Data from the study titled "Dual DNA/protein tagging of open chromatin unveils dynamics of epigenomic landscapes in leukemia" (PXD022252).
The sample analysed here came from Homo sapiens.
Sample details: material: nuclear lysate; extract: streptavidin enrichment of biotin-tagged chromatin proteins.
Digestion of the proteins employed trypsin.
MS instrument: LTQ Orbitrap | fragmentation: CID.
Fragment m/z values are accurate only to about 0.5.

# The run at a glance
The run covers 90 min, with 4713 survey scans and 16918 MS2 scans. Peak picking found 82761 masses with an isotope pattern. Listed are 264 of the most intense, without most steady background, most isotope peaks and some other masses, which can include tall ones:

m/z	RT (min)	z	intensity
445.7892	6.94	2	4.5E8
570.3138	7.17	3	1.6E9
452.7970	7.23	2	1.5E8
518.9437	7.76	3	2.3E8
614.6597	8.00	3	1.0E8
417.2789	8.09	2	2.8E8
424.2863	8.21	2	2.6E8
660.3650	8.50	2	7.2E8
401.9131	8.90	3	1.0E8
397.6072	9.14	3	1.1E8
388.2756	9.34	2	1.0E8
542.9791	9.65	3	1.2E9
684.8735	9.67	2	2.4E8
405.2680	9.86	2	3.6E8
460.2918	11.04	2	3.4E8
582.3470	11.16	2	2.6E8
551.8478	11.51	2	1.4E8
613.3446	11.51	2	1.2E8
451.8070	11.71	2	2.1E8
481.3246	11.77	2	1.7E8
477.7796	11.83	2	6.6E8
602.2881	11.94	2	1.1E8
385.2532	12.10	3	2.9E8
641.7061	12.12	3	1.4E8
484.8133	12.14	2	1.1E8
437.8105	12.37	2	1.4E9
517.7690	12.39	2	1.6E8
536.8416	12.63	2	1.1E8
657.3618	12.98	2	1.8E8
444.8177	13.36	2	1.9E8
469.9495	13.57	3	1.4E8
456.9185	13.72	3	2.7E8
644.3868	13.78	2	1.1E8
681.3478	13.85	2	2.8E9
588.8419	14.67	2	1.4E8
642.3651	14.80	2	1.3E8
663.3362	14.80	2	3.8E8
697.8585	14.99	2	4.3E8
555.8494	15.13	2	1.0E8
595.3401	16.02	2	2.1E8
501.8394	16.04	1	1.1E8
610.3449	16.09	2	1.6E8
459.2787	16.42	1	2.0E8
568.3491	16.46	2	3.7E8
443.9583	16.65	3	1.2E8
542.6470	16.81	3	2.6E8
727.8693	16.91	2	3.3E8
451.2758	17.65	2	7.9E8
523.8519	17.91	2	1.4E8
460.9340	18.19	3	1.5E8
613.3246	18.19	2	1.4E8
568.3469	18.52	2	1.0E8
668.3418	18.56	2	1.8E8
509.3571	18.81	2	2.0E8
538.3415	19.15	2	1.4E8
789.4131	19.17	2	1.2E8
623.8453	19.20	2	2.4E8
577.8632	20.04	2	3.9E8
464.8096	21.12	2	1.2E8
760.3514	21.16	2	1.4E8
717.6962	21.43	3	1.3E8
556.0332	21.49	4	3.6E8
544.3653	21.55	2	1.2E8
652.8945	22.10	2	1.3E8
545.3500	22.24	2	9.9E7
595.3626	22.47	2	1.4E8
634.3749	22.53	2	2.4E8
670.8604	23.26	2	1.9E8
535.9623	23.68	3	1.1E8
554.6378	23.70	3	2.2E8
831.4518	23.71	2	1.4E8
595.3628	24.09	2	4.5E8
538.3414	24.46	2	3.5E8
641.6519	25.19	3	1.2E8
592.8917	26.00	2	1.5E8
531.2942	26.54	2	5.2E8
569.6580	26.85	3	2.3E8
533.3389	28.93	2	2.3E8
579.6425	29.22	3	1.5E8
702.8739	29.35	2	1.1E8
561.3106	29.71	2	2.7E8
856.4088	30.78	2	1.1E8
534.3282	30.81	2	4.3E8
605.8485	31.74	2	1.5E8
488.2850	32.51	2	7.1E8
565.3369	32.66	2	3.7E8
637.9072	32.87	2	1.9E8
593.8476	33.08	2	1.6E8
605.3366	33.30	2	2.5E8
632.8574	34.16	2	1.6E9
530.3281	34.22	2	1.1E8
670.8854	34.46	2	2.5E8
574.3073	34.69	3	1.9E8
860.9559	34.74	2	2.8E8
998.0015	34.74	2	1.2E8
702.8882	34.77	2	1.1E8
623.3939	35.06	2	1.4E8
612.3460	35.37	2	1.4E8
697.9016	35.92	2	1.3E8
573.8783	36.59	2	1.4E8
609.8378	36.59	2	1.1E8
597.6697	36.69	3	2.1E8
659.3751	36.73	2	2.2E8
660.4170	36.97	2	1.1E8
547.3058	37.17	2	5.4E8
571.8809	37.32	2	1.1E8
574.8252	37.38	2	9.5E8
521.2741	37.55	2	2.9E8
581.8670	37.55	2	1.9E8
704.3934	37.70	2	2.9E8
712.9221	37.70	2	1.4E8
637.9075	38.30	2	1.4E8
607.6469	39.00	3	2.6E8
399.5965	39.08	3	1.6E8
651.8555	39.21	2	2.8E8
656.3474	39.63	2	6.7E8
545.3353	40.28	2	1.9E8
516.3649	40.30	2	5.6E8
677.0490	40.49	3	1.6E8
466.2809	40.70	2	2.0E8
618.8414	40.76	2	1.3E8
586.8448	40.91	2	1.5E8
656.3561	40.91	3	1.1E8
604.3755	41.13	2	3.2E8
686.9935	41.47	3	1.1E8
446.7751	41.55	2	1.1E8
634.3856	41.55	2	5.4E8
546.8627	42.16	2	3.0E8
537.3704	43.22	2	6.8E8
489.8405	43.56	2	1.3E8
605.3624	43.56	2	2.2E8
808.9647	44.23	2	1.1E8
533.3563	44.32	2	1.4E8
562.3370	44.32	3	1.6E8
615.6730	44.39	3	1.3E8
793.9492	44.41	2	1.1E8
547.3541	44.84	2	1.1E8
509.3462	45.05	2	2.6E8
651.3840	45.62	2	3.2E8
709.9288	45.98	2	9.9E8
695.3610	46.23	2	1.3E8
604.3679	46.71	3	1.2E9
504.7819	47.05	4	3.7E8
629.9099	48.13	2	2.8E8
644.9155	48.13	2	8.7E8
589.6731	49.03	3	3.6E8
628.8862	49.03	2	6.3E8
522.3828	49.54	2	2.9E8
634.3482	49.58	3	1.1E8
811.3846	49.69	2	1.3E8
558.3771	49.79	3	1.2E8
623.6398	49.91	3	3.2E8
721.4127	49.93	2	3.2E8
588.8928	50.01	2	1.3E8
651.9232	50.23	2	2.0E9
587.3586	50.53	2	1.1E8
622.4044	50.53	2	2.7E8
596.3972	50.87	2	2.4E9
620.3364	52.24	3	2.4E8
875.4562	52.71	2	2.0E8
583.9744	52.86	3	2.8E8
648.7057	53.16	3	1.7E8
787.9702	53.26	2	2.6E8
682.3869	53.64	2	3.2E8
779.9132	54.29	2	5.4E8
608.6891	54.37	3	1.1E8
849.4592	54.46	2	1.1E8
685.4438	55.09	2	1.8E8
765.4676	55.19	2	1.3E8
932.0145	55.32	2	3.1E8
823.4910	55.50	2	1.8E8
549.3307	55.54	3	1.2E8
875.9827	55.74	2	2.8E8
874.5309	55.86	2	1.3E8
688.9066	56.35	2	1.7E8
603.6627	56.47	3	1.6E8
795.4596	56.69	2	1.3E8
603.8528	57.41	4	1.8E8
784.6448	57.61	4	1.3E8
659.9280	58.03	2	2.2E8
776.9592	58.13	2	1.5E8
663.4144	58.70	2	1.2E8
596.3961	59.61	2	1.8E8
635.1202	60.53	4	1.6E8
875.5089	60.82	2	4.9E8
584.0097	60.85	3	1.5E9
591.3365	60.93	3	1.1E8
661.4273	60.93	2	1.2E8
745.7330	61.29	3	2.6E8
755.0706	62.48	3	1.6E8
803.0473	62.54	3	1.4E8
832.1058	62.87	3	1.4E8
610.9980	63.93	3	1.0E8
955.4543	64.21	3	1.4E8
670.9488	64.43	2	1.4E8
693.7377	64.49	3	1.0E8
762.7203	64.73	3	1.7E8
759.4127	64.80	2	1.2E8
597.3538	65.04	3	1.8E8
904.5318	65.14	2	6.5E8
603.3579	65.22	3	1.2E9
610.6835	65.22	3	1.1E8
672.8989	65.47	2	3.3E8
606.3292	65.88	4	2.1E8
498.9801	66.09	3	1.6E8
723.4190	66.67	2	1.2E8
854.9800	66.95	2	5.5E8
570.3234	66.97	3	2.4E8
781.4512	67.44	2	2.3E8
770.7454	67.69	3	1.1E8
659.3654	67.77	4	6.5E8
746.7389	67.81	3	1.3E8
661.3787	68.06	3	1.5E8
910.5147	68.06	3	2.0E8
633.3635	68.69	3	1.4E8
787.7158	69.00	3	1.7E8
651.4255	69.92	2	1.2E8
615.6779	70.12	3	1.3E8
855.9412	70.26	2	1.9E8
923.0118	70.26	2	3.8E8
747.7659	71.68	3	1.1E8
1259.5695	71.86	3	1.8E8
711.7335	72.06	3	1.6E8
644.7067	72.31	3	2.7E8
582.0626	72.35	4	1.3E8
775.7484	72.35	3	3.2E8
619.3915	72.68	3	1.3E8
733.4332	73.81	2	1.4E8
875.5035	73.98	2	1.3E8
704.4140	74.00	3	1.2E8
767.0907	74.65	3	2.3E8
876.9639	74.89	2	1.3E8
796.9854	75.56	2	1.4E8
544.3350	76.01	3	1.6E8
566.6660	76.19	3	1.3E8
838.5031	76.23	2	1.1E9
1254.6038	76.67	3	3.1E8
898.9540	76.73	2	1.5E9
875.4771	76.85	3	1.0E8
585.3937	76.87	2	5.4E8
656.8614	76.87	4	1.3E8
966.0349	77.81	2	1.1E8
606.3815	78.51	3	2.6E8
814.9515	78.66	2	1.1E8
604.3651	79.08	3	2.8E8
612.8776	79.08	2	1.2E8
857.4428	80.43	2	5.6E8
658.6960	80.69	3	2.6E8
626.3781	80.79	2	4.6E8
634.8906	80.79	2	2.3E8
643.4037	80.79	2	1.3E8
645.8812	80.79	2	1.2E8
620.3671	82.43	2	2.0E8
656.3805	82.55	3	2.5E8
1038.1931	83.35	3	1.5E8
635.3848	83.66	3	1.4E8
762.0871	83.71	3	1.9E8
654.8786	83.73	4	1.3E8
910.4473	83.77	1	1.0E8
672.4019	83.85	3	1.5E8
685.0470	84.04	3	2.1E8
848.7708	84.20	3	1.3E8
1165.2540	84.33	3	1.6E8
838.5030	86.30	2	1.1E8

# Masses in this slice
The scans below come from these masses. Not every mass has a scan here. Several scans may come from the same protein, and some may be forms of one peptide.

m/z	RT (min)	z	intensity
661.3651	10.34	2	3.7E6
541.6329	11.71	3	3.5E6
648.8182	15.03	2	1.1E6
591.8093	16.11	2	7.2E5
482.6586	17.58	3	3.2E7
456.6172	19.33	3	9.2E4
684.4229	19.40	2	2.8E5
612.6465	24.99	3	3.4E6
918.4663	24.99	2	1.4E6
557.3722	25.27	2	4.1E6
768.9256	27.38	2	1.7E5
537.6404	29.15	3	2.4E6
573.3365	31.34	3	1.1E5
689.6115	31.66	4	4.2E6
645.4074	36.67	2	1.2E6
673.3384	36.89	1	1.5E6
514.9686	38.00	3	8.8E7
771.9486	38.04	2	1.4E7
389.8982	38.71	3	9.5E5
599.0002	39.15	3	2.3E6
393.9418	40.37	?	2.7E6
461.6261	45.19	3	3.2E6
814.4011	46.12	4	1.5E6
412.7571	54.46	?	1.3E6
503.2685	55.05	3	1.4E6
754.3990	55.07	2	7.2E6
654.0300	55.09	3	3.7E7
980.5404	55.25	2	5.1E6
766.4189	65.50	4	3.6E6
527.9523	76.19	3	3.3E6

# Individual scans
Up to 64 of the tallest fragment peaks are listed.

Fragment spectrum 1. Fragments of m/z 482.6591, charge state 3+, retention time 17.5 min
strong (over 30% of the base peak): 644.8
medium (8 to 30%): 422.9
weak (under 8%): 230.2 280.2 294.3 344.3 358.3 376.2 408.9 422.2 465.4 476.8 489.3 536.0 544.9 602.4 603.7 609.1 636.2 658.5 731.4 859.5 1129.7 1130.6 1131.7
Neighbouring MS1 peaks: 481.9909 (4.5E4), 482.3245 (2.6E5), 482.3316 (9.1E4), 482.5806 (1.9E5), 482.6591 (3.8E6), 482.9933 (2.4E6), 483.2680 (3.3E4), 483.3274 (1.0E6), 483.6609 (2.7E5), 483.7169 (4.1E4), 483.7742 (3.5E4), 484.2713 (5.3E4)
Peaks accounted for: 376.2 -> y1 +K[TMT6plex], 489.3 -> y2 +I, 602.4 -> y3 +I, 544.9 -> y6 2+ +K[TMT6plex]AG, 422.9 -> b4 2+, 358.3 -> y1-H2O, 476.8 -> p-H2O 3+
Assignment: [TMT6plex]-EK[TMT6plex]AGIIK[TMT6plex] (low); alternatively [TMT6plex]-EK[TMT6plex]AGLLK[TMT6plex] (very low)
Mass alone cannot separate the I and L versions.
Source protein: Trafficking protein particle complex subunit 13 (TRAPPC13, A5PLN9) (or a close relative)

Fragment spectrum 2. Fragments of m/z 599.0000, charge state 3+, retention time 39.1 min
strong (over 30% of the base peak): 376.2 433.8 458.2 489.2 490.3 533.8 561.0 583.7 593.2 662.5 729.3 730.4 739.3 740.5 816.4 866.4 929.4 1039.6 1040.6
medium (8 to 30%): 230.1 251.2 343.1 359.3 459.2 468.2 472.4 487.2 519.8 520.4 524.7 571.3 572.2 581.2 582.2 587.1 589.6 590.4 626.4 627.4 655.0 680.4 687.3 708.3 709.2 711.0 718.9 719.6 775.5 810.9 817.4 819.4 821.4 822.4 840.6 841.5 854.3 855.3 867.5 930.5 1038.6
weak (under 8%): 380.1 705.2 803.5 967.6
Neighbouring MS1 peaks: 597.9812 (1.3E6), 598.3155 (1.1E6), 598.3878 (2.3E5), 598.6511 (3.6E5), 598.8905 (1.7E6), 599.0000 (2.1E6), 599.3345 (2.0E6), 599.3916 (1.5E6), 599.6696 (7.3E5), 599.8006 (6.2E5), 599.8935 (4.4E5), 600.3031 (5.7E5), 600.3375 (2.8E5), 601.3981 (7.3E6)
Peaks accounted for: 359.3 -> y3 +LAR, 472.4 -> y4 +L, 729.3 -> y6 +EQ, 866.4 -> y7 +H, 433.8 -> y7 2+, 490.3 -> y8 2+ +L, 655.0 -> y11 2+ +LSE, 719.6 -> y12 2+ +E, 487.2 -> b2 +[TMT6plex]-QE, 687.3 -> b4 +LS, 816.4 -> b5 +E, 929.4 -> b6 +L, 533.8 -> b7 2+ +H, 662.5 -> b9 2+ +EQ, 718.9 -> b10 2+ +L, 775.5 -> b11 2+ +L, 810.9 -> b12 2+ +A, 524.7 -> b7-H2O 2+, 582.2 -> b3-H2O or y5-H2O, 593.2 -> p-H2O 3+, 730.4 -> y6 iso1, 817.4 -> b5 iso1, 867.5 -> y7 iso1, 930.5 -> b6 iso1
Assignment: [TMT6plex]-QELSELHEQLLAR (high)
Source protein: Pericentrin (PCNT, O95613)

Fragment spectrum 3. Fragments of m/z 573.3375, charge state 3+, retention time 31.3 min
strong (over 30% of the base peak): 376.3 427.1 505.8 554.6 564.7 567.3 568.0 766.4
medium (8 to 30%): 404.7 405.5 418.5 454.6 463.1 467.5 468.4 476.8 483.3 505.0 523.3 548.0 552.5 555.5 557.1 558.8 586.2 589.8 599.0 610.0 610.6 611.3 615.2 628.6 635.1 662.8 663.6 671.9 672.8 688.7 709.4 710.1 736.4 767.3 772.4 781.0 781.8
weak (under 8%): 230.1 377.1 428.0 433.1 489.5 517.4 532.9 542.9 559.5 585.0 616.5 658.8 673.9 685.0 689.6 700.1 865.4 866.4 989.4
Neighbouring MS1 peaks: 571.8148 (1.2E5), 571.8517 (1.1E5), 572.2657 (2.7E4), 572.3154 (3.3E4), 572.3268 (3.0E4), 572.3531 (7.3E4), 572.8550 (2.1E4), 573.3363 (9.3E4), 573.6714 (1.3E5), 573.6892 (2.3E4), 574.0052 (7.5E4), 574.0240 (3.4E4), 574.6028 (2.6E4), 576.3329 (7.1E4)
Peaks accounted for: 376.3 -> y1 +K[TMT6plex], 523.3 -> y2 +F, 709.4 -> y4 +VS, 766.4 -> y5 +G, 865.4 -> y6 +V, 433.1 -> y6 2+, 552.5 -> y8 2+ +HT, 615.2 -> b4, 427.1 -> b6 2+ +HT, 476.8 -> b7 2+ +V, 505.8 -> b8 2+ +G, 554.6 -> b9 2+ +V, 671.9 -> b11 2+ +SF, 567.3 -> p-H2O 3+, 377.1 -> y1 iso1, 767.3 -> y5 iso1
Assignment: [TMT6plex]-GQSLHTVGVSFK[TMT6plex] (high)
Source protein: Zinc finger protein 445 (ZNF445, P59923)

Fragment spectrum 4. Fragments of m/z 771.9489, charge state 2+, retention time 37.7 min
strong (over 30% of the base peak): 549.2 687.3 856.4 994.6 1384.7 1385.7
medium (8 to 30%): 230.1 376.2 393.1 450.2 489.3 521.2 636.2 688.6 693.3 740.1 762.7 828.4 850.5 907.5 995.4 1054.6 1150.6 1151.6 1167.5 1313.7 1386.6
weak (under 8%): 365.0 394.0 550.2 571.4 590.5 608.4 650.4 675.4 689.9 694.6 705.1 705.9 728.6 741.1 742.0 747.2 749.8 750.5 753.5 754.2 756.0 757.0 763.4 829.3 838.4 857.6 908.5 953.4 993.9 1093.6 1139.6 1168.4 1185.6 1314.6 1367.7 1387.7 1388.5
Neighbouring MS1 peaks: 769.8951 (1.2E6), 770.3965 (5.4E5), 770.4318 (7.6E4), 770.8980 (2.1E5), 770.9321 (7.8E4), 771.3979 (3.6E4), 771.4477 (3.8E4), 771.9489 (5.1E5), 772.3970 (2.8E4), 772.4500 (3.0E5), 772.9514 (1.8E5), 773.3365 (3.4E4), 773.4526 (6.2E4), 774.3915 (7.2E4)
Peaks accounted for: 376.2 -> y1 +K[TMT6plex], 489.3 -> y2 +L, 590.5 -> y3 +T, 687.3 -> y4 +P, 850.5 -> y5 +Y, 907.5 -> y6 +G, 994.6 -> y7 +S, 1093.6 -> y8 +V, 1150.6 -> y9 +G, 393.1 -> b1 +[TMT6plex]-Y, 450.2 -> b2 +G, 549.2 -> b3 +V, 636.2 -> b4 +S, 693.3 -> b5 +G, 856.4 -> b6 +Y, 953.4 -> b7 +P, 1054.6 -> b8 +T, 1167.5 -> b9 +L, 675.4 -> b5-H2O, 838.4 -> b6-H2O, 521.2 -> a3, 608.4 -> a4, 828.4 -> a6, 1139.6 -> a9, 762.7 -> p-H2O 2+, 394.0 -> b1 iso1, 550.2 -> b3 iso1, 857.6 -> b6 iso1, 908.5 -> y6 iso1, 995.4 -> y7 iso1, 1151.6 -> y9 iso1, 1168.4 -> b9 iso1
Assignment: [TMT6plex]-YGVSGYPTLK[TMT6plex] (high)
Source protein: Protein disulfide-isomerase A3 (PDIA3, P30101)

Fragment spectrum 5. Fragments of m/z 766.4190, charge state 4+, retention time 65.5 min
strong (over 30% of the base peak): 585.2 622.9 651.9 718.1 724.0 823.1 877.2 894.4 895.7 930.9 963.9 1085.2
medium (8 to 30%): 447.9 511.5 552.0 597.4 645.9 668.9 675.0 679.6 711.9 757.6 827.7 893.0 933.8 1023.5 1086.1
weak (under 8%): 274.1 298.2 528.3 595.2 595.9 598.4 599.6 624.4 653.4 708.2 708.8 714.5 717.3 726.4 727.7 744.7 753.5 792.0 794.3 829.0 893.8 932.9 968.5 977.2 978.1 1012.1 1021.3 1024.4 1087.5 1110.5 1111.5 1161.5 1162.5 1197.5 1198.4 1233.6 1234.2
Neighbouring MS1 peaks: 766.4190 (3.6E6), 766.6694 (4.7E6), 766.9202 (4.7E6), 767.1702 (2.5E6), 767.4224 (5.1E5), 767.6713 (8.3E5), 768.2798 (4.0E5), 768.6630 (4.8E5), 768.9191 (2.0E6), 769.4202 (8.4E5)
Peaks accounted for: 274.1 -> y2 +VR, 597.4 -> y5 +PLL, 726.4 -> y6 +E, 894.4 -> y8 +PA, 447.9 -> y8 2+, 1023.5 -> y9 +E, 1110.5 -> y10 +S, 1197.5 -> y11 +S, 511.5 -> b6 2+, 595.2 -> b8 2+ +PA, 679.6 -> b10 2+ +PA, 792.0 -> b13 2+ +PGA, 827.7 -> b14 2+ +A, 552.0 -> b14 3+, 877.2 -> b15 2+ +V, 585.2 -> b15 3+, 933.8 -> b16 2+ +L, 622.9 -> b16 3+, 977.2 -> b17 2+ +S, 651.9 -> b17 3+, 1085.2 -> b19 2+ +SE, 724.0 -> b19 3+, 1233.6 -> b22 2+ +PAE, 823.1 -> b22 3+, 893.0 -> b24 3+ +PL, 930.9 -> b25 3+ +L, 675.0 -> b18-H2O 3+ or b18-NH3 3+, 963.9 -> b26 3+ or y20-H2O 2+, 598.4 -> y5 iso1, 1024.4 -> y9 iso1, 1111.5 -> y10 iso1, 1198.4 -> y11 iso1
Assignment: [TMT6plex]-HHQFLEPAPAPGAAVLSSEPAEPLLVR (high)
Source protein: Centromere protein T (CENPT, Q96BT3)

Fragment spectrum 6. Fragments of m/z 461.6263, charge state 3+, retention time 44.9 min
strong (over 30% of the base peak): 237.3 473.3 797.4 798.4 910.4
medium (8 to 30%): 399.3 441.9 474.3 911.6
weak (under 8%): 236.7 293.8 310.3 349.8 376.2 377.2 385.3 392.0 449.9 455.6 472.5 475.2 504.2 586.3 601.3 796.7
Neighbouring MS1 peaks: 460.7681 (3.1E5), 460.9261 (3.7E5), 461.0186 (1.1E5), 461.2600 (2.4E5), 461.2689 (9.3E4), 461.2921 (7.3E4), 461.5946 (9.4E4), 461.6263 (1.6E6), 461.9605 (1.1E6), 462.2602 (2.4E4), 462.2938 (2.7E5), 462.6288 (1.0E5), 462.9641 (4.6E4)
Peaks accounted for: 376.2 -> y1 +K[TMT6plex], 473.3 -> y2 +P, 237.3 -> y2 2+, 586.3 -> y3 +I, 293.8 -> y3 2+, 601.3 -> b3 +[TMT6plex]-EEL, 349.8 -> b4 2+ +P, 797.4 -> b5 +V, 399.3 -> b5 2+, 910.4 -> b6 +I, 377.2 -> y1 iso1, 474.3 -> y2 iso1, 798.4 -> b5 iso1, 911.6 -> b6 iso1
Assignment: [TMT6plex]-EELPVIPK[TMT6plex] (high)
Source protein: Coiled-coil domain-containing protein 86 (CCDC86, Q9H6F5)

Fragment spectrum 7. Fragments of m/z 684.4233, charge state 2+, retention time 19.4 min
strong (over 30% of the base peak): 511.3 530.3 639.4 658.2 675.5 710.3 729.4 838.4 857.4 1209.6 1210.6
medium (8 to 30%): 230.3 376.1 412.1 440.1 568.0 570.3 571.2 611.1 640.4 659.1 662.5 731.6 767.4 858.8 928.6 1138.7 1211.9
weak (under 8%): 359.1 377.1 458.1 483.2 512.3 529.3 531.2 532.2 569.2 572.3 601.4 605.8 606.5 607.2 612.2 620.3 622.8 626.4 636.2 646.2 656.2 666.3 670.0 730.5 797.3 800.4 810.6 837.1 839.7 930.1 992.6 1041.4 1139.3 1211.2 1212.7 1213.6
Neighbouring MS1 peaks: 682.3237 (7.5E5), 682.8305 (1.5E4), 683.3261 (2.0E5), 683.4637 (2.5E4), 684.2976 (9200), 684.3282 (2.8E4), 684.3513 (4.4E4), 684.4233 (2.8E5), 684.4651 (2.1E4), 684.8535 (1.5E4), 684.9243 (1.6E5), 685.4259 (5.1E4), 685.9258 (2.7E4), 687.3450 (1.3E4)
Peaks accounted for: 376.1 -> y1 +K[TMT6plex], 530.3 -> y3 +PG, 601.4 -> y4 +A, 658.2 -> y5 +G, 729.4 -> y6 +A, 800.4 -> y7 +A, 857.4 -> y8 +G, 928.6 -> y9 +A, 1041.4 -> y10 +L, 440.1 -> b2 +[TMT6plex]-PL, 511.3 -> b3 +A, 568.0 -> b4 +G, 639.4 -> b5 +A, 710.3 -> b6 +A, 767.4 -> b7 +G, 838.4 -> b8 +A, 992.6 -> b10 +PG, 359.1 -> y1-NH3, 412.1 -> a2, 483.2 -> a3, 675.5 -> p-H2O 2+, 531.2 -> y3 iso1, 569.2 -> b4 iso1, 640.4 -> b5 iso1, 659.1 -> y5 iso1, 730.5 -> y6 iso1
Assignment: [TMT6plex]-PLAGAAGAPGK[TMT6plex] (high)
Source protein: E3 SUMO-protein ligase CBX4 (CBX4, O00257)

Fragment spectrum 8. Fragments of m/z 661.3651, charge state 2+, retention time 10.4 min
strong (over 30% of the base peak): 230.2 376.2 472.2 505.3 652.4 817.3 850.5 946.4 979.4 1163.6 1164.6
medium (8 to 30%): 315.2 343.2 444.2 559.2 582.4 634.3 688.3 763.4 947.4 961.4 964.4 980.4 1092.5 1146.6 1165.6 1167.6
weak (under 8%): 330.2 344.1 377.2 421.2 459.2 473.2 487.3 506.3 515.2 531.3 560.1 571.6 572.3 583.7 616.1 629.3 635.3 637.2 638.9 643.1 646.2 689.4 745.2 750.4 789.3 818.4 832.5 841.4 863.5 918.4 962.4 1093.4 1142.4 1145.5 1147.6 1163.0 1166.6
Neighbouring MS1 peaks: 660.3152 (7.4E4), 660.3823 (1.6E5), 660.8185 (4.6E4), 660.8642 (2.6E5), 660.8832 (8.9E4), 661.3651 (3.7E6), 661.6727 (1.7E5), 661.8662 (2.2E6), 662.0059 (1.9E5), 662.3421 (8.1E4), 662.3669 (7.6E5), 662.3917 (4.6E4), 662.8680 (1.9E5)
Peaks accounted for: 376.2 -> y1 +K[TMT6plex], 505.3 -> y2 +E, 634.3 -> y3 +E, 763.4 -> y4 +E, 850.5 -> y5 +S, 979.4 -> y6 +E, 343.2 -> b1 +[TMT6plex]-L, 472.2 -> b2 +E, 559.2 -> b3 +S, 688.3 -> b4 +E, 817.3 -> b5 +E, 946.4 -> b6 +E, 487.3 -> y2-H2O, 961.4 -> y6-H2O, 315.2 -> a1, 444.2 -> a2, 531.3 -> a3, 789.3 -> a5, 918.4 -> a6, 652.4 -> p-H2O 2+, 377.2 -> y1 iso1, 473.2 -> b2 iso1, 506.3 -> y2 iso1, 560.1 -> b3 iso1, 635.3 -> y3 iso1, 689.4 -> b4 iso1, 818.4 -> b5 iso1, 947.4 -> b6 iso1, 980.4 -> y6 iso1
Assignment: [TMT6plex]-LESEEEK[TMT6plex] (high)
Source protein: RNA-binding protein 5 (RBM5, P52756)

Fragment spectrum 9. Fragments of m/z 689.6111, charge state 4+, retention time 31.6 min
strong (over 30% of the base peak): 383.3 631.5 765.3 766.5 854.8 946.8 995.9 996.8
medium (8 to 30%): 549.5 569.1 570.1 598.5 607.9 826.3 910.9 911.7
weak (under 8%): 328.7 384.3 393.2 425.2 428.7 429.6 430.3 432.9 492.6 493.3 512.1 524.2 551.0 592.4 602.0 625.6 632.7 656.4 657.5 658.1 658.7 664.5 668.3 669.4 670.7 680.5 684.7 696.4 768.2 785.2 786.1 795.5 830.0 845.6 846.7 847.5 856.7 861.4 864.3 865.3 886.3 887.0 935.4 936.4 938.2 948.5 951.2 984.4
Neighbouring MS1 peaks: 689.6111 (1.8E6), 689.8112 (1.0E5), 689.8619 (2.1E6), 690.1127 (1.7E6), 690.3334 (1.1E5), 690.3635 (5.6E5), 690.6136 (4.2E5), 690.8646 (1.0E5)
Peaks accounted for: 569.1 -> y5, 668.3 -> y6 +V, 765.3 -> y7 +P, 864.3 -> y8 +V, 432.9 -> y8 2+, 935.4 -> y9 +A, 830.0 -> y16 2+, 785.2 -> b5, 549.5 -> b8 2+ +AQL, 826.3 -> b13 2+, 854.8 -> b14 2+ +G, 910.9 -> b15 2+ +I, 946.8 -> b16 2+ +A, 995.9 -> b17 2+ +V, 383.3 -> y3 or y7 2+, 669.4 -> y6 iso1, 786.1 -> b5 iso1, 865.3 -> y8 iso1, 936.4 -> y9 iso1
Assignment: [TMT6plex]-EAPEEAQLDRPGQGIAVPVGEAHR (high)
Source protein: Solute carrier family 38 member 10 (SLC38A10, Q9HBR0)

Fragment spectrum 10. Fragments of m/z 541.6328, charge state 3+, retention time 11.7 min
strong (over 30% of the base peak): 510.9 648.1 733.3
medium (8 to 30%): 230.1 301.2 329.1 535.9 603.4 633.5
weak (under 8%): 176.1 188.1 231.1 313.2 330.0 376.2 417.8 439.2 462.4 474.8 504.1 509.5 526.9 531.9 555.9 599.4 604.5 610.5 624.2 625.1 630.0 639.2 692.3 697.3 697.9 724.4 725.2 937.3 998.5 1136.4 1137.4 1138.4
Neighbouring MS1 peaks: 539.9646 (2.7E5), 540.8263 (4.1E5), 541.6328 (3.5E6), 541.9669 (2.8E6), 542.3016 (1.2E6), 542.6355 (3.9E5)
Peaks accounted for: no ion series assigned
Assignment: none found

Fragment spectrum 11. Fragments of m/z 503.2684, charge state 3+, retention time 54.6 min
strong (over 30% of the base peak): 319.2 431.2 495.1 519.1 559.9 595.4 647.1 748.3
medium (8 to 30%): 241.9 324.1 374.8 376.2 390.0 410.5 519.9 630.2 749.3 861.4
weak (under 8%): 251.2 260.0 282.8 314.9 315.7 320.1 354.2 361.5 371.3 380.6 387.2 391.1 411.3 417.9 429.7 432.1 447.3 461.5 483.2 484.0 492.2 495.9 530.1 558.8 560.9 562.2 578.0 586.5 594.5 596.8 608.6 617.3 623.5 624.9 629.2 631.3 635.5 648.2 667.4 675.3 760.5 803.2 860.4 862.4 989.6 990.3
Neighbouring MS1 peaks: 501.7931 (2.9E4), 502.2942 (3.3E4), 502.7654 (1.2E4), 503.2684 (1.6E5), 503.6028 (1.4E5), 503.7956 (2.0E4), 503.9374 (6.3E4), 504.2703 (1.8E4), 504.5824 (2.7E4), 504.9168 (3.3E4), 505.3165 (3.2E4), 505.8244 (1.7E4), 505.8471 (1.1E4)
Peaks accounted for: 319.2 -> y3 +GSR, 390.0 -> y4 +A, 519.1 -> y5 +E, 260.0 -> y5 2+, 647.1 -> y6 +Q, 324.1 -> y6 2+, 380.6 -> y7 2+ +L, 748.3 -> b4, 374.8 -> b4 2+, 861.4 -> b5 +L, 431.2 -> b5 2+, 989.6 -> b6 +Q, 495.1 -> b6 2+, 559.9 -> b7 2+ +E, 595.4 -> b8 2+ +A, 667.4 -> b10 2+ +GS, 630.2 -> y6-NH3, 391.1 -> y4 iso1, 631.3 -> y6-NH3 iso1, 648.2 -> y6 iso1, 749.3 -> b4 iso1, 862.4 -> b5 iso1
Assignment: [TMT6plex]-FEEILQEAGSR (high)
Source protein: Anion exchange protein 2 (SLC4A2, P04920)

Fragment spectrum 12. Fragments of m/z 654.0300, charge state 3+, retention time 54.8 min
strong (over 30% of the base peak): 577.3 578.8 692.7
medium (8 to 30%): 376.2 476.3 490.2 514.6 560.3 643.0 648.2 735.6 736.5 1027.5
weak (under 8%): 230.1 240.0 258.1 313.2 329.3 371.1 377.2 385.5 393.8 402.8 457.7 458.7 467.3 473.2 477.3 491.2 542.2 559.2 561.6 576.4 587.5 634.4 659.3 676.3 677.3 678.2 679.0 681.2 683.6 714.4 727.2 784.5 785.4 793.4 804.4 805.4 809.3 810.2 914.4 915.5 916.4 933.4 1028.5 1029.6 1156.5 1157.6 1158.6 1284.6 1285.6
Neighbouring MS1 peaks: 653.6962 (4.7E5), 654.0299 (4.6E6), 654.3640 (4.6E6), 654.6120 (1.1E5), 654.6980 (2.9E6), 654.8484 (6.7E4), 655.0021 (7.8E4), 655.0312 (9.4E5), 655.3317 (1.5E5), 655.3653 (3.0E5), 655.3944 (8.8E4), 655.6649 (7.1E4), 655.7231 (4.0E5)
Peaks accounted for: 376.2 -> y1 +K[TMT6plex], 490.2 -> y2 +N, 577.3 -> y3 +S, 676.3 -> y4 +V, 804.4 -> y5 +Q, 933.4 -> y6 +E, 476.3 -> b2 +[TMT6plex]-VF, 914.4 -> b6, 457.7 -> b6 2+, 1027.5 -> b7 +I, 514.6 -> b7 2+, 1156.5 -> b8 +E, 578.8 -> b8 2+, 1284.6 -> b9 +Q, 643.0 -> b9 2+, 692.7 -> b10 2+ +V, 735.6 -> b11 2+ +S, 473.2 -> y2-NH3, 559.2 -> y3-H2O, 560.3 -> y3-NH3, 648.2 -> p-H2O 3+, 377.2 -> y1 iso1, 477.3 -> b2 iso1, 491.2 -> y2 iso1, 677.3 -> y4 iso1, 805.4 -> y5 iso1
Assignment: [TMT6plex]-VFPPDEIEQVSNK[TMT6plex] (high)
Source protein: Mitochondrial carrier homolog 1 (MTCH1, Q9NZJ7)

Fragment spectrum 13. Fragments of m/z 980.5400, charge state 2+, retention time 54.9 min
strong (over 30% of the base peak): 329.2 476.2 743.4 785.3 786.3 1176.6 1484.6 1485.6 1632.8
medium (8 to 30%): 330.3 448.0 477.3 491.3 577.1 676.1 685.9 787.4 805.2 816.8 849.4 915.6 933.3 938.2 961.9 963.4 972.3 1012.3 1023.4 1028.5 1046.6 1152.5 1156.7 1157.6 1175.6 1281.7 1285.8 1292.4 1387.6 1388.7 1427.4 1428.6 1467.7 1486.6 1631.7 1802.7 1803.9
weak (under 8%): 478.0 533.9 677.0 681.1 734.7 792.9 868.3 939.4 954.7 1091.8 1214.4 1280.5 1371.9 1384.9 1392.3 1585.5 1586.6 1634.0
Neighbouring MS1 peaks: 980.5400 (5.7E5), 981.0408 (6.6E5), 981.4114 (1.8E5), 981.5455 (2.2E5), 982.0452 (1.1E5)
Same neutral mass as scan 12, at another charge and at about the same time. Recurring here: that scan's b2, b8, y3, y4 and y6.
Peaks accounted for: 577.1 -> y3 +SNK[TMT6plex], 676.1 -> y4 +V, 933.3 -> y6 +EQ, 1046.6 -> y7 +I, 1175.6 -> y8 +E, 1387.6 -> y10 +PD, 1484.6 -> y11 +P, 743.4 -> y11 2+, 1631.7 -> y12 +F, 816.8 -> y12 2+, 329.2 -> b1 +[TMT6plex]-V, 476.2 -> b2 +F, 785.3 -> b5 +PPD, 1156.7 -> b8 +EIE, 786.3 -> y5-H2O, 1028.5 -> y7-H2O, 1157.6 -> y8-H2O, 1467.7 -> y11-NH3, 972.3 -> p-NH3 2+, 477.3 -> b2 iso1, 787.4 -> y5-H2O iso1
Assignment: [TMT6plex]-VFPPDEIEQVSNK[TMT6plex] (high)
Source protein: Mitochondrial carrier homolog 1 (MTCH1, Q9NZJ7)

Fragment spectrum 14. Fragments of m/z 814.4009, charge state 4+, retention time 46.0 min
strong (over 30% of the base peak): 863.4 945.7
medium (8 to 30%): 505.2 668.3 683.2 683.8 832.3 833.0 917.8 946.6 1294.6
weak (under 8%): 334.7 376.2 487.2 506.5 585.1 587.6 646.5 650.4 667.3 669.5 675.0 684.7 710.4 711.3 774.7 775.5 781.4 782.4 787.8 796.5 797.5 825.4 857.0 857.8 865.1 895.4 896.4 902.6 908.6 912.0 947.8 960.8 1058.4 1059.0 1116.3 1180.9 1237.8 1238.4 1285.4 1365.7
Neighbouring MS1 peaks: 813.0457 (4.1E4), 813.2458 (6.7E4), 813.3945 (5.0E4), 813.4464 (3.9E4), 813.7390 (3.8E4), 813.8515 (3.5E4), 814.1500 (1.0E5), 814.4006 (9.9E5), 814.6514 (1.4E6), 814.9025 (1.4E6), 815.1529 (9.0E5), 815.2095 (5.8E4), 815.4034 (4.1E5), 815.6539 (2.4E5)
Peaks accounted for: 376.2 -> y1 +K[TMT6plex], 505.2 -> y2 +E, 668.3 -> y3 +Y, 683.8 -> y9 2+, 796.5 -> y11 2+ +PE, 646.5 -> b9 2+, 710.4 -> b10 2+ +Q, 832.3 -> b12 2+ +ED, 945.7 -> b14 2+ +PE, 1237.8 -> b19 2+, 487.2 -> y2-H2O, 650.4 -> y3-H2O
Assignment: [TMT6plex]-RPPEPTTPWQEDPEPEDENLYEK[TMT6plex] (high)
Source protein: NADH dehydrogenase [ubiquinone] 1 beta subcomplex subunit 11, mitochondrial (NDUFB11, Q9NX14)

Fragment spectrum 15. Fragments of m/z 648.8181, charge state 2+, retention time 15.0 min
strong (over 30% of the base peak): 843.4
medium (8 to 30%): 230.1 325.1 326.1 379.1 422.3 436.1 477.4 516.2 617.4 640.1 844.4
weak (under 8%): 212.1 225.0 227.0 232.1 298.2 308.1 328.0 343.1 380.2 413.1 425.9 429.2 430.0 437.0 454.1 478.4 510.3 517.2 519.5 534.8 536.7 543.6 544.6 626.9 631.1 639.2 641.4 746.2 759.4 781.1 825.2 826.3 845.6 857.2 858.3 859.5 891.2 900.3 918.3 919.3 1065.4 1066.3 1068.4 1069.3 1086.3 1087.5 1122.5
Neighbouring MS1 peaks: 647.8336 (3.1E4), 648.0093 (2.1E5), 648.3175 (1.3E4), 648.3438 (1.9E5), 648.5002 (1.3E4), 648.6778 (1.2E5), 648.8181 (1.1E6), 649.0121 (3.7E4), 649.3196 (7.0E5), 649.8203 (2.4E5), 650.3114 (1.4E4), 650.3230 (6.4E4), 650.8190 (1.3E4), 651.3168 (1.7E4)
Peaks accounted for: no ion series assigned
Assignment: no peptide assigned

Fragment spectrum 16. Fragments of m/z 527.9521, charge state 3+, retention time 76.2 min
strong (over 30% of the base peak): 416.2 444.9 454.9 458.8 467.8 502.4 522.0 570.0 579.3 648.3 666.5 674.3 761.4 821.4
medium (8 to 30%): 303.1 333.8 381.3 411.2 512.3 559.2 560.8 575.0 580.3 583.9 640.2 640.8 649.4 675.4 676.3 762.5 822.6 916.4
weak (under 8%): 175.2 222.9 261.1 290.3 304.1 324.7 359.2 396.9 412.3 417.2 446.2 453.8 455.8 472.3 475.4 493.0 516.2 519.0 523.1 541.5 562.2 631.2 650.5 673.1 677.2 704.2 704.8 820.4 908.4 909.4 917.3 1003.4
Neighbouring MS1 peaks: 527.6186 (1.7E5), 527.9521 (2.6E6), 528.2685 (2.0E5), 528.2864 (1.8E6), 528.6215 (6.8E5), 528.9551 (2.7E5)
Peaks accounted for: no ion series assigned
Assignment: none found

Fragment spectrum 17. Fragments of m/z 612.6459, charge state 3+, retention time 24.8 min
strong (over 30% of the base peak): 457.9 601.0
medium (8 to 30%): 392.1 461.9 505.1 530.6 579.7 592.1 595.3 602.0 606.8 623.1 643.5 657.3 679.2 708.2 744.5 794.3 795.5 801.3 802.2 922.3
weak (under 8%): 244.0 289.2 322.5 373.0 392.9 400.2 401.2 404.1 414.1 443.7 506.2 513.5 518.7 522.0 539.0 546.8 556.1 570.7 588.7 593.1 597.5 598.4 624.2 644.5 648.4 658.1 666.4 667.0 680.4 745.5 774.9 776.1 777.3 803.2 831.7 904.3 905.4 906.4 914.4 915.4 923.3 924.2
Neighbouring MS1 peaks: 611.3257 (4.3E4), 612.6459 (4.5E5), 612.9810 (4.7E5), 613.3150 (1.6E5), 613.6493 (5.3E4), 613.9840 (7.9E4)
Peaks accounted for: 404.1 -> y3 +DNR, 505.1 -> y4 +T, 592.1 -> y5 +S, 679.2 -> y6 +S, 794.3 -> y7 +D, 922.3 -> y8 +Q, 461.9 -> y8 2+, 546.8 -> y10 2+ +GL, 643.5 -> b4, 744.5 -> b5 +T, 801.3 -> b6 +G, 914.4 -> b7 +L, 457.9 -> b7 2+, 579.7 -> b9 2+ +QD, 623.1 -> b10 2+ +S, 657.3 -> b11-H2O 2+, 606.8 -> p-H2O 3+, 593.1 -> y5 iso1, 644.5 -> b4 iso1, 680.4 -> y6 iso1, 745.5 -> b5 iso1, 795.5 -> y7 iso1, 802.2 -> b6 iso1, 923.3 -> y8 iso1
Assignment: [TMT6plex]-SNVLTGLQDSSTDNR (high)
Source protein: E3 SUMO-protein ligase CBX4 (CBX4, O00257)

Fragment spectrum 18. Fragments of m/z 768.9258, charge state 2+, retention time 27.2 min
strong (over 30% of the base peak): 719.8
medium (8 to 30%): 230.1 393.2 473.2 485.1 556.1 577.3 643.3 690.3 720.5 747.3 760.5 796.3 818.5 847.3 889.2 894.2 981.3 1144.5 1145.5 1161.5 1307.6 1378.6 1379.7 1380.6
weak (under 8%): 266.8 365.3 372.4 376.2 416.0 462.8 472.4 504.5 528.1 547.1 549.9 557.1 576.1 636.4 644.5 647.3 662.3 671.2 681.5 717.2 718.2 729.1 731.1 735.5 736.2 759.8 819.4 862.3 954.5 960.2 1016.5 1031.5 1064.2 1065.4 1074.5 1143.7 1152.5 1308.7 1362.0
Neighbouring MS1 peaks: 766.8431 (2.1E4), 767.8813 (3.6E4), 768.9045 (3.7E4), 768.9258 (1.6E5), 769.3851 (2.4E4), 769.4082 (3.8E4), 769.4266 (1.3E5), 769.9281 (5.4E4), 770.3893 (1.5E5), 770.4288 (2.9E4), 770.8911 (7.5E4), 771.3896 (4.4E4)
Peaks accounted for: 376.2 -> y1 +K[TMT6plex], 577.3 -> y3 +NS, 690.3 -> y4 +L, 818.5 -> y5 +Q, 981.3 -> y6 +Y, 1144.5 -> y7 +Y, 393.2 -> b1 +[TMT6plex]-Y, 556.1 -> b2 +Y, 847.3 -> b4 +YQ, 1074.5 -> b6 +LN, 1161.5 -> b7 +S, 365.3 -> a1, 528.1 -> a2, 759.8 -> p-H2O 2+, 557.1 -> b2 iso1, 1145.5 -> y7 iso1
Assignment: [TMT6plex]-YYYQLNSK[TMT6plex] (high)
Source protein: E3 SUMO-protein ligase CBX4 (CBX4, O00257)

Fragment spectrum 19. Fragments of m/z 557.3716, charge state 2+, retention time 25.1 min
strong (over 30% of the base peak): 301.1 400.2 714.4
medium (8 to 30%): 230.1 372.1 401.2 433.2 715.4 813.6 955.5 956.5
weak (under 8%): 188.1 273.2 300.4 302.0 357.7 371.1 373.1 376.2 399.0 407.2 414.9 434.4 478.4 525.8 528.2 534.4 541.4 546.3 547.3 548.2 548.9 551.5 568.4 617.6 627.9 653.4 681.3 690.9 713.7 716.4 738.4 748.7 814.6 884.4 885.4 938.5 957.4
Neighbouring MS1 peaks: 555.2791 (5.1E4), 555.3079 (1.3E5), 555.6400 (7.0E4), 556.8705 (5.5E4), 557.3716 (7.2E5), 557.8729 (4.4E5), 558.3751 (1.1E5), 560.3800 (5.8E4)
Peaks accounted for: 376.2 -> y1 +K[TMT6plex], 433.2 -> y2 +G, 546.3 -> y3 +L, 714.4 -> y5 +PA, 357.7 -> y5 2+, 813.6 -> y6 +V, 301.1 -> b1 +[TMT6plex]-A, 400.2 -> b2 +V, 568.4 -> b4 +PA, 681.3 -> b5 +L, 738.4 -> b6 +G, 273.2 -> a1, 372.1 -> a2, 548.2 -> p-H2O 2+, 401.2 -> b2 iso1, 434.4 -> y2 iso1, 547.3 -> y3 iso1, 715.4 -> y5 iso1, 814.6 -> y6 iso1
Assignment: [TMT6plex]-AVPALGK[TMT6plex] (high)
Source protein: Nonsense-mediated mRNA decay factor SMG7 (SMG7, Q92540)

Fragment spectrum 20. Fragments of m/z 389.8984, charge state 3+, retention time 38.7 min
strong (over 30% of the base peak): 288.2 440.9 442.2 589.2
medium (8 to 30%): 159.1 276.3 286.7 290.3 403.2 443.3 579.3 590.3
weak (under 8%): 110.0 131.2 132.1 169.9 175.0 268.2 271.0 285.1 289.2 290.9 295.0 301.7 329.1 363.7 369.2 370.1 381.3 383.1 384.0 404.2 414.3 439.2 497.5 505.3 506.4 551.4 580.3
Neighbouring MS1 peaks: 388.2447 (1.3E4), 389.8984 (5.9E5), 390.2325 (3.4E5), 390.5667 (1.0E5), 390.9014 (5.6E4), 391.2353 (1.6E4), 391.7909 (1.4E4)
Peaks accounted for: 288.2 -> y2 +LR, 403.2 -> y3 +D, 589.2 -> y4 +W, 295.0 -> y4 2+, 363.7 -> y5 2+ +H, 329.1 -> b1 +[TMT6plex]-V, 442.2 -> b2 +L, 579.3 -> b3 +H, 290.3 -> b3 2+, 383.1 -> b4 2+ +W, 440.9 -> b5 2+ +D, 497.5 -> b6 2+ +L, 551.4 -> a3, 159.1 -> imm W, 404.2 -> y3 iso1, 443.3 -> b2 iso1, 580.3 -> b3 iso1, 590.3 -> y4 iso1
Assignment: [TMT6plex]-VLHWDLR (high)
Source protein: Matrix remodeling-associated protein 8 (MXRA8, Q9BRK3)

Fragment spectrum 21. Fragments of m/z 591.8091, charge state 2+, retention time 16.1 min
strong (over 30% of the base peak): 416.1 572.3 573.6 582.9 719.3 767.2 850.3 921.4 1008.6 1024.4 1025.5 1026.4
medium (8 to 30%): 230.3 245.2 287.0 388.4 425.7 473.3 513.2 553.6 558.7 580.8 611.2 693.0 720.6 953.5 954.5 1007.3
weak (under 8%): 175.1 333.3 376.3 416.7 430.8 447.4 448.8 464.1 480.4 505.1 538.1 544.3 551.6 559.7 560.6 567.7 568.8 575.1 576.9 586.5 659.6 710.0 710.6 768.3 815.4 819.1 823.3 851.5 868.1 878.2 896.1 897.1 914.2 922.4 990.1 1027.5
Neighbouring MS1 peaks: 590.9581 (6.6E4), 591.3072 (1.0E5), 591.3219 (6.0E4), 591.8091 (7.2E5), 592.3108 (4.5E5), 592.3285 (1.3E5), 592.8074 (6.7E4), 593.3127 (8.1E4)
Peaks accounted for: 175.1 -> y1 +R, 464.1 -> y4 +MAS, 611.2 -> y5 +F, 767.2 -> y7 +GV, 287.0 -> b1 +[TMT6plex]-G, 416.1 -> b2 +E, 473.3 -> b3 +G, 572.3 -> b4 +V, 719.3 -> b5 +F, 850.3 -> b6 +M, 921.4 -> b7 +A, 878.2 -> y8-H2O, 582.9 -> p-H2O 2+, 768.3 -> y7 iso1, 851.5 -> b6 iso1, 922.4 -> b7 iso1
Assignment: [TMT6plex]-GEGVFMASR (high)
Source protein: Dynein light chain Tctex-type protein 2B (DYNLT2B, Q8WW35)

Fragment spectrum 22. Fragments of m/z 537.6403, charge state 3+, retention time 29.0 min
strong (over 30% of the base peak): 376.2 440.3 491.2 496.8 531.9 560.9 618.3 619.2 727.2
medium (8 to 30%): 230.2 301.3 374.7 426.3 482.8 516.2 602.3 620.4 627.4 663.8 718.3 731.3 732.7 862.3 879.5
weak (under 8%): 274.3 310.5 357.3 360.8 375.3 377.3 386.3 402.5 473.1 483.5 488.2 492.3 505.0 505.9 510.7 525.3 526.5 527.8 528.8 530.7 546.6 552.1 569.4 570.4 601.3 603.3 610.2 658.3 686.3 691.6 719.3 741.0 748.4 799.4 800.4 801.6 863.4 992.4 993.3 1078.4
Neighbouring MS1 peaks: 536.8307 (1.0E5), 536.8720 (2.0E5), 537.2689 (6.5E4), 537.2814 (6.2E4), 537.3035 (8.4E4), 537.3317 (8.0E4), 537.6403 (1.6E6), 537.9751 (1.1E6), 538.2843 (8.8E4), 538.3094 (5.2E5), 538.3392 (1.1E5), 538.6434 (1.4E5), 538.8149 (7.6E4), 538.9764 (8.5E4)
Peaks accounted for: 376.2 -> y1 +K[TMT6plex], 491.2 -> y2 +D, 1078.4 -> y7, 386.3 -> b1 +[TMT6plex]-R, 748.4 -> b4 +FSQ, 374.7 -> b4 2+, 879.5 -> b5 +M, 440.3 -> b5 2+, 992.4 -> b6 +L, 560.9 -> b7 2+ +Q, 618.3 -> b8 2+ +D, 601.3 -> y3-H2O, 516.2 -> b2-NH3, 731.3 -> b4-NH3, 862.3 -> b5-NH3, 602.3 -> b3-H2O or y3-NH3, 531.9 -> p-H2O 3+, 377.3 -> y1 iso1, 492.3 -> y2 iso1
Assignment: [TMT6plex]-RFSQMLQDK[TMT6plex] (high)
Source protein: Coiled-coil domain-containing protein 86 (CCDC86, Q9H6F5)

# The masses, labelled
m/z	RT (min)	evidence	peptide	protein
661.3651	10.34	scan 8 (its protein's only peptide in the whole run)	[TMT6plex]-LESEEEK[TMT6plex]	RBM5 (rests on one peptide)
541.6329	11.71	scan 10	not assigned	-
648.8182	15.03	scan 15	not assigned	-
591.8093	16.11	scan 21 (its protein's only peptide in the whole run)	[TMT6plex]-GEGVFMASR	DYNLT2B (rests on one peptide)
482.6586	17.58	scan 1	[TMT6plex]-EK[TMT6plex]AGIIK[TMT6plex] (I or L uncertain)	TRAPPC13 (or a close relative)
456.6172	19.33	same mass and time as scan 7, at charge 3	[TMT6plex]-PLAGAAGAPGK[TMT6plex]	CBX4
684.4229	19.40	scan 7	[TMT6plex]-PLAGAAGAPGK[TMT6plex]	CBX4
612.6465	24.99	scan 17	[TMT6plex]-SNVLTGLQDSSTDNR	CBX4
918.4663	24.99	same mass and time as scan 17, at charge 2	[TMT6plex]-SNVLTGLQDSSTDNR	CBX4
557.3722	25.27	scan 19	[TMT6plex]-AVPALGK[TMT6plex]	SMG7
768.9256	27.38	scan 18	[TMT6plex]-YYYQLNSK[TMT6plex]	CBX4
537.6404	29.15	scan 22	[TMT6plex]-RFSQMLQDK[TMT6plex]	CCDC86
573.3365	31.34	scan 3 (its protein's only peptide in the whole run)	[TMT6plex]-GQSLHTVGVSFK[TMT6plex]	ZNF445 (rests on one peptide)
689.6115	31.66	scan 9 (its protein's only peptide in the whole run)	[TMT6plex]-EAPEEAQLDRPGQGIAVPVGEAHR	SLC38A10 (rests on one peptide)
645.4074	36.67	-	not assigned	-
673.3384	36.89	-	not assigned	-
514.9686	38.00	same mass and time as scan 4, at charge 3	[TMT6plex]-YGVSGYPTLK[TMT6plex]	PDIA3
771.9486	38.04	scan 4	[TMT6plex]-YGVSGYPTLK[TMT6plex]	PDIA3
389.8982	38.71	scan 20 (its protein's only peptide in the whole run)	[TMT6plex]-VLHWDLR	MXRA8 (rests on one peptide)
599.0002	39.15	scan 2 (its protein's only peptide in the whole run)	[TMT6plex]-QELSELHEQLLAR	PCNT (rests on one peptide)
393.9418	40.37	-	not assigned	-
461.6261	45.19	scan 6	[TMT6plex]-EELPVIPK[TMT6plex]	CCDC86
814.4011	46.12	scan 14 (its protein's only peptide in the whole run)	[TMT6plex]-RPPEPTTPWQEDPEPEDENLYEK[TMT6plex]	NDUFB11 (rests on one peptide)
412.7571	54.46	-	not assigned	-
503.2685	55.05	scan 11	[TMT6plex]-FEEILQEAGSR	SLC4A2
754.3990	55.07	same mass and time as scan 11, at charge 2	[TMT6plex]-FEEILQEAGSR	SLC4A2
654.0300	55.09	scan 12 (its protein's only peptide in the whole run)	[TMT6plex]-VFPPDEIEQVSNK[TMT6plex]	MTCH1 (rests on one peptide)
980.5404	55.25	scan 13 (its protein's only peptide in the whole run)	[TMT6plex]-VFPPDEIEQVSNK[TMT6plex]	MTCH1 (rests on one peptide)
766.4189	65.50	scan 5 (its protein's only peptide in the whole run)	[TMT6plex]-HHQFLEPAPAPGAAVLSSEPAEPLLVR	CENPT (rests on one peptide)
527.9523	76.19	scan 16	not assigned	-

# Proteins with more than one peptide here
- Scans 6 and 22: 2 peptides of Coiled-coil domain-containing protein 86 (CCDC86, Q9H6F5). These scans cover residues 230-237 and 253-261 of its 360 residues.
- Scans 7, 17 and 18: 3 peptides of E3 SUMO-protein ligase CBX4 (CBX4, O00257). These scans cover residues 90-104, 150-157 and 213-223 of its 560 residues.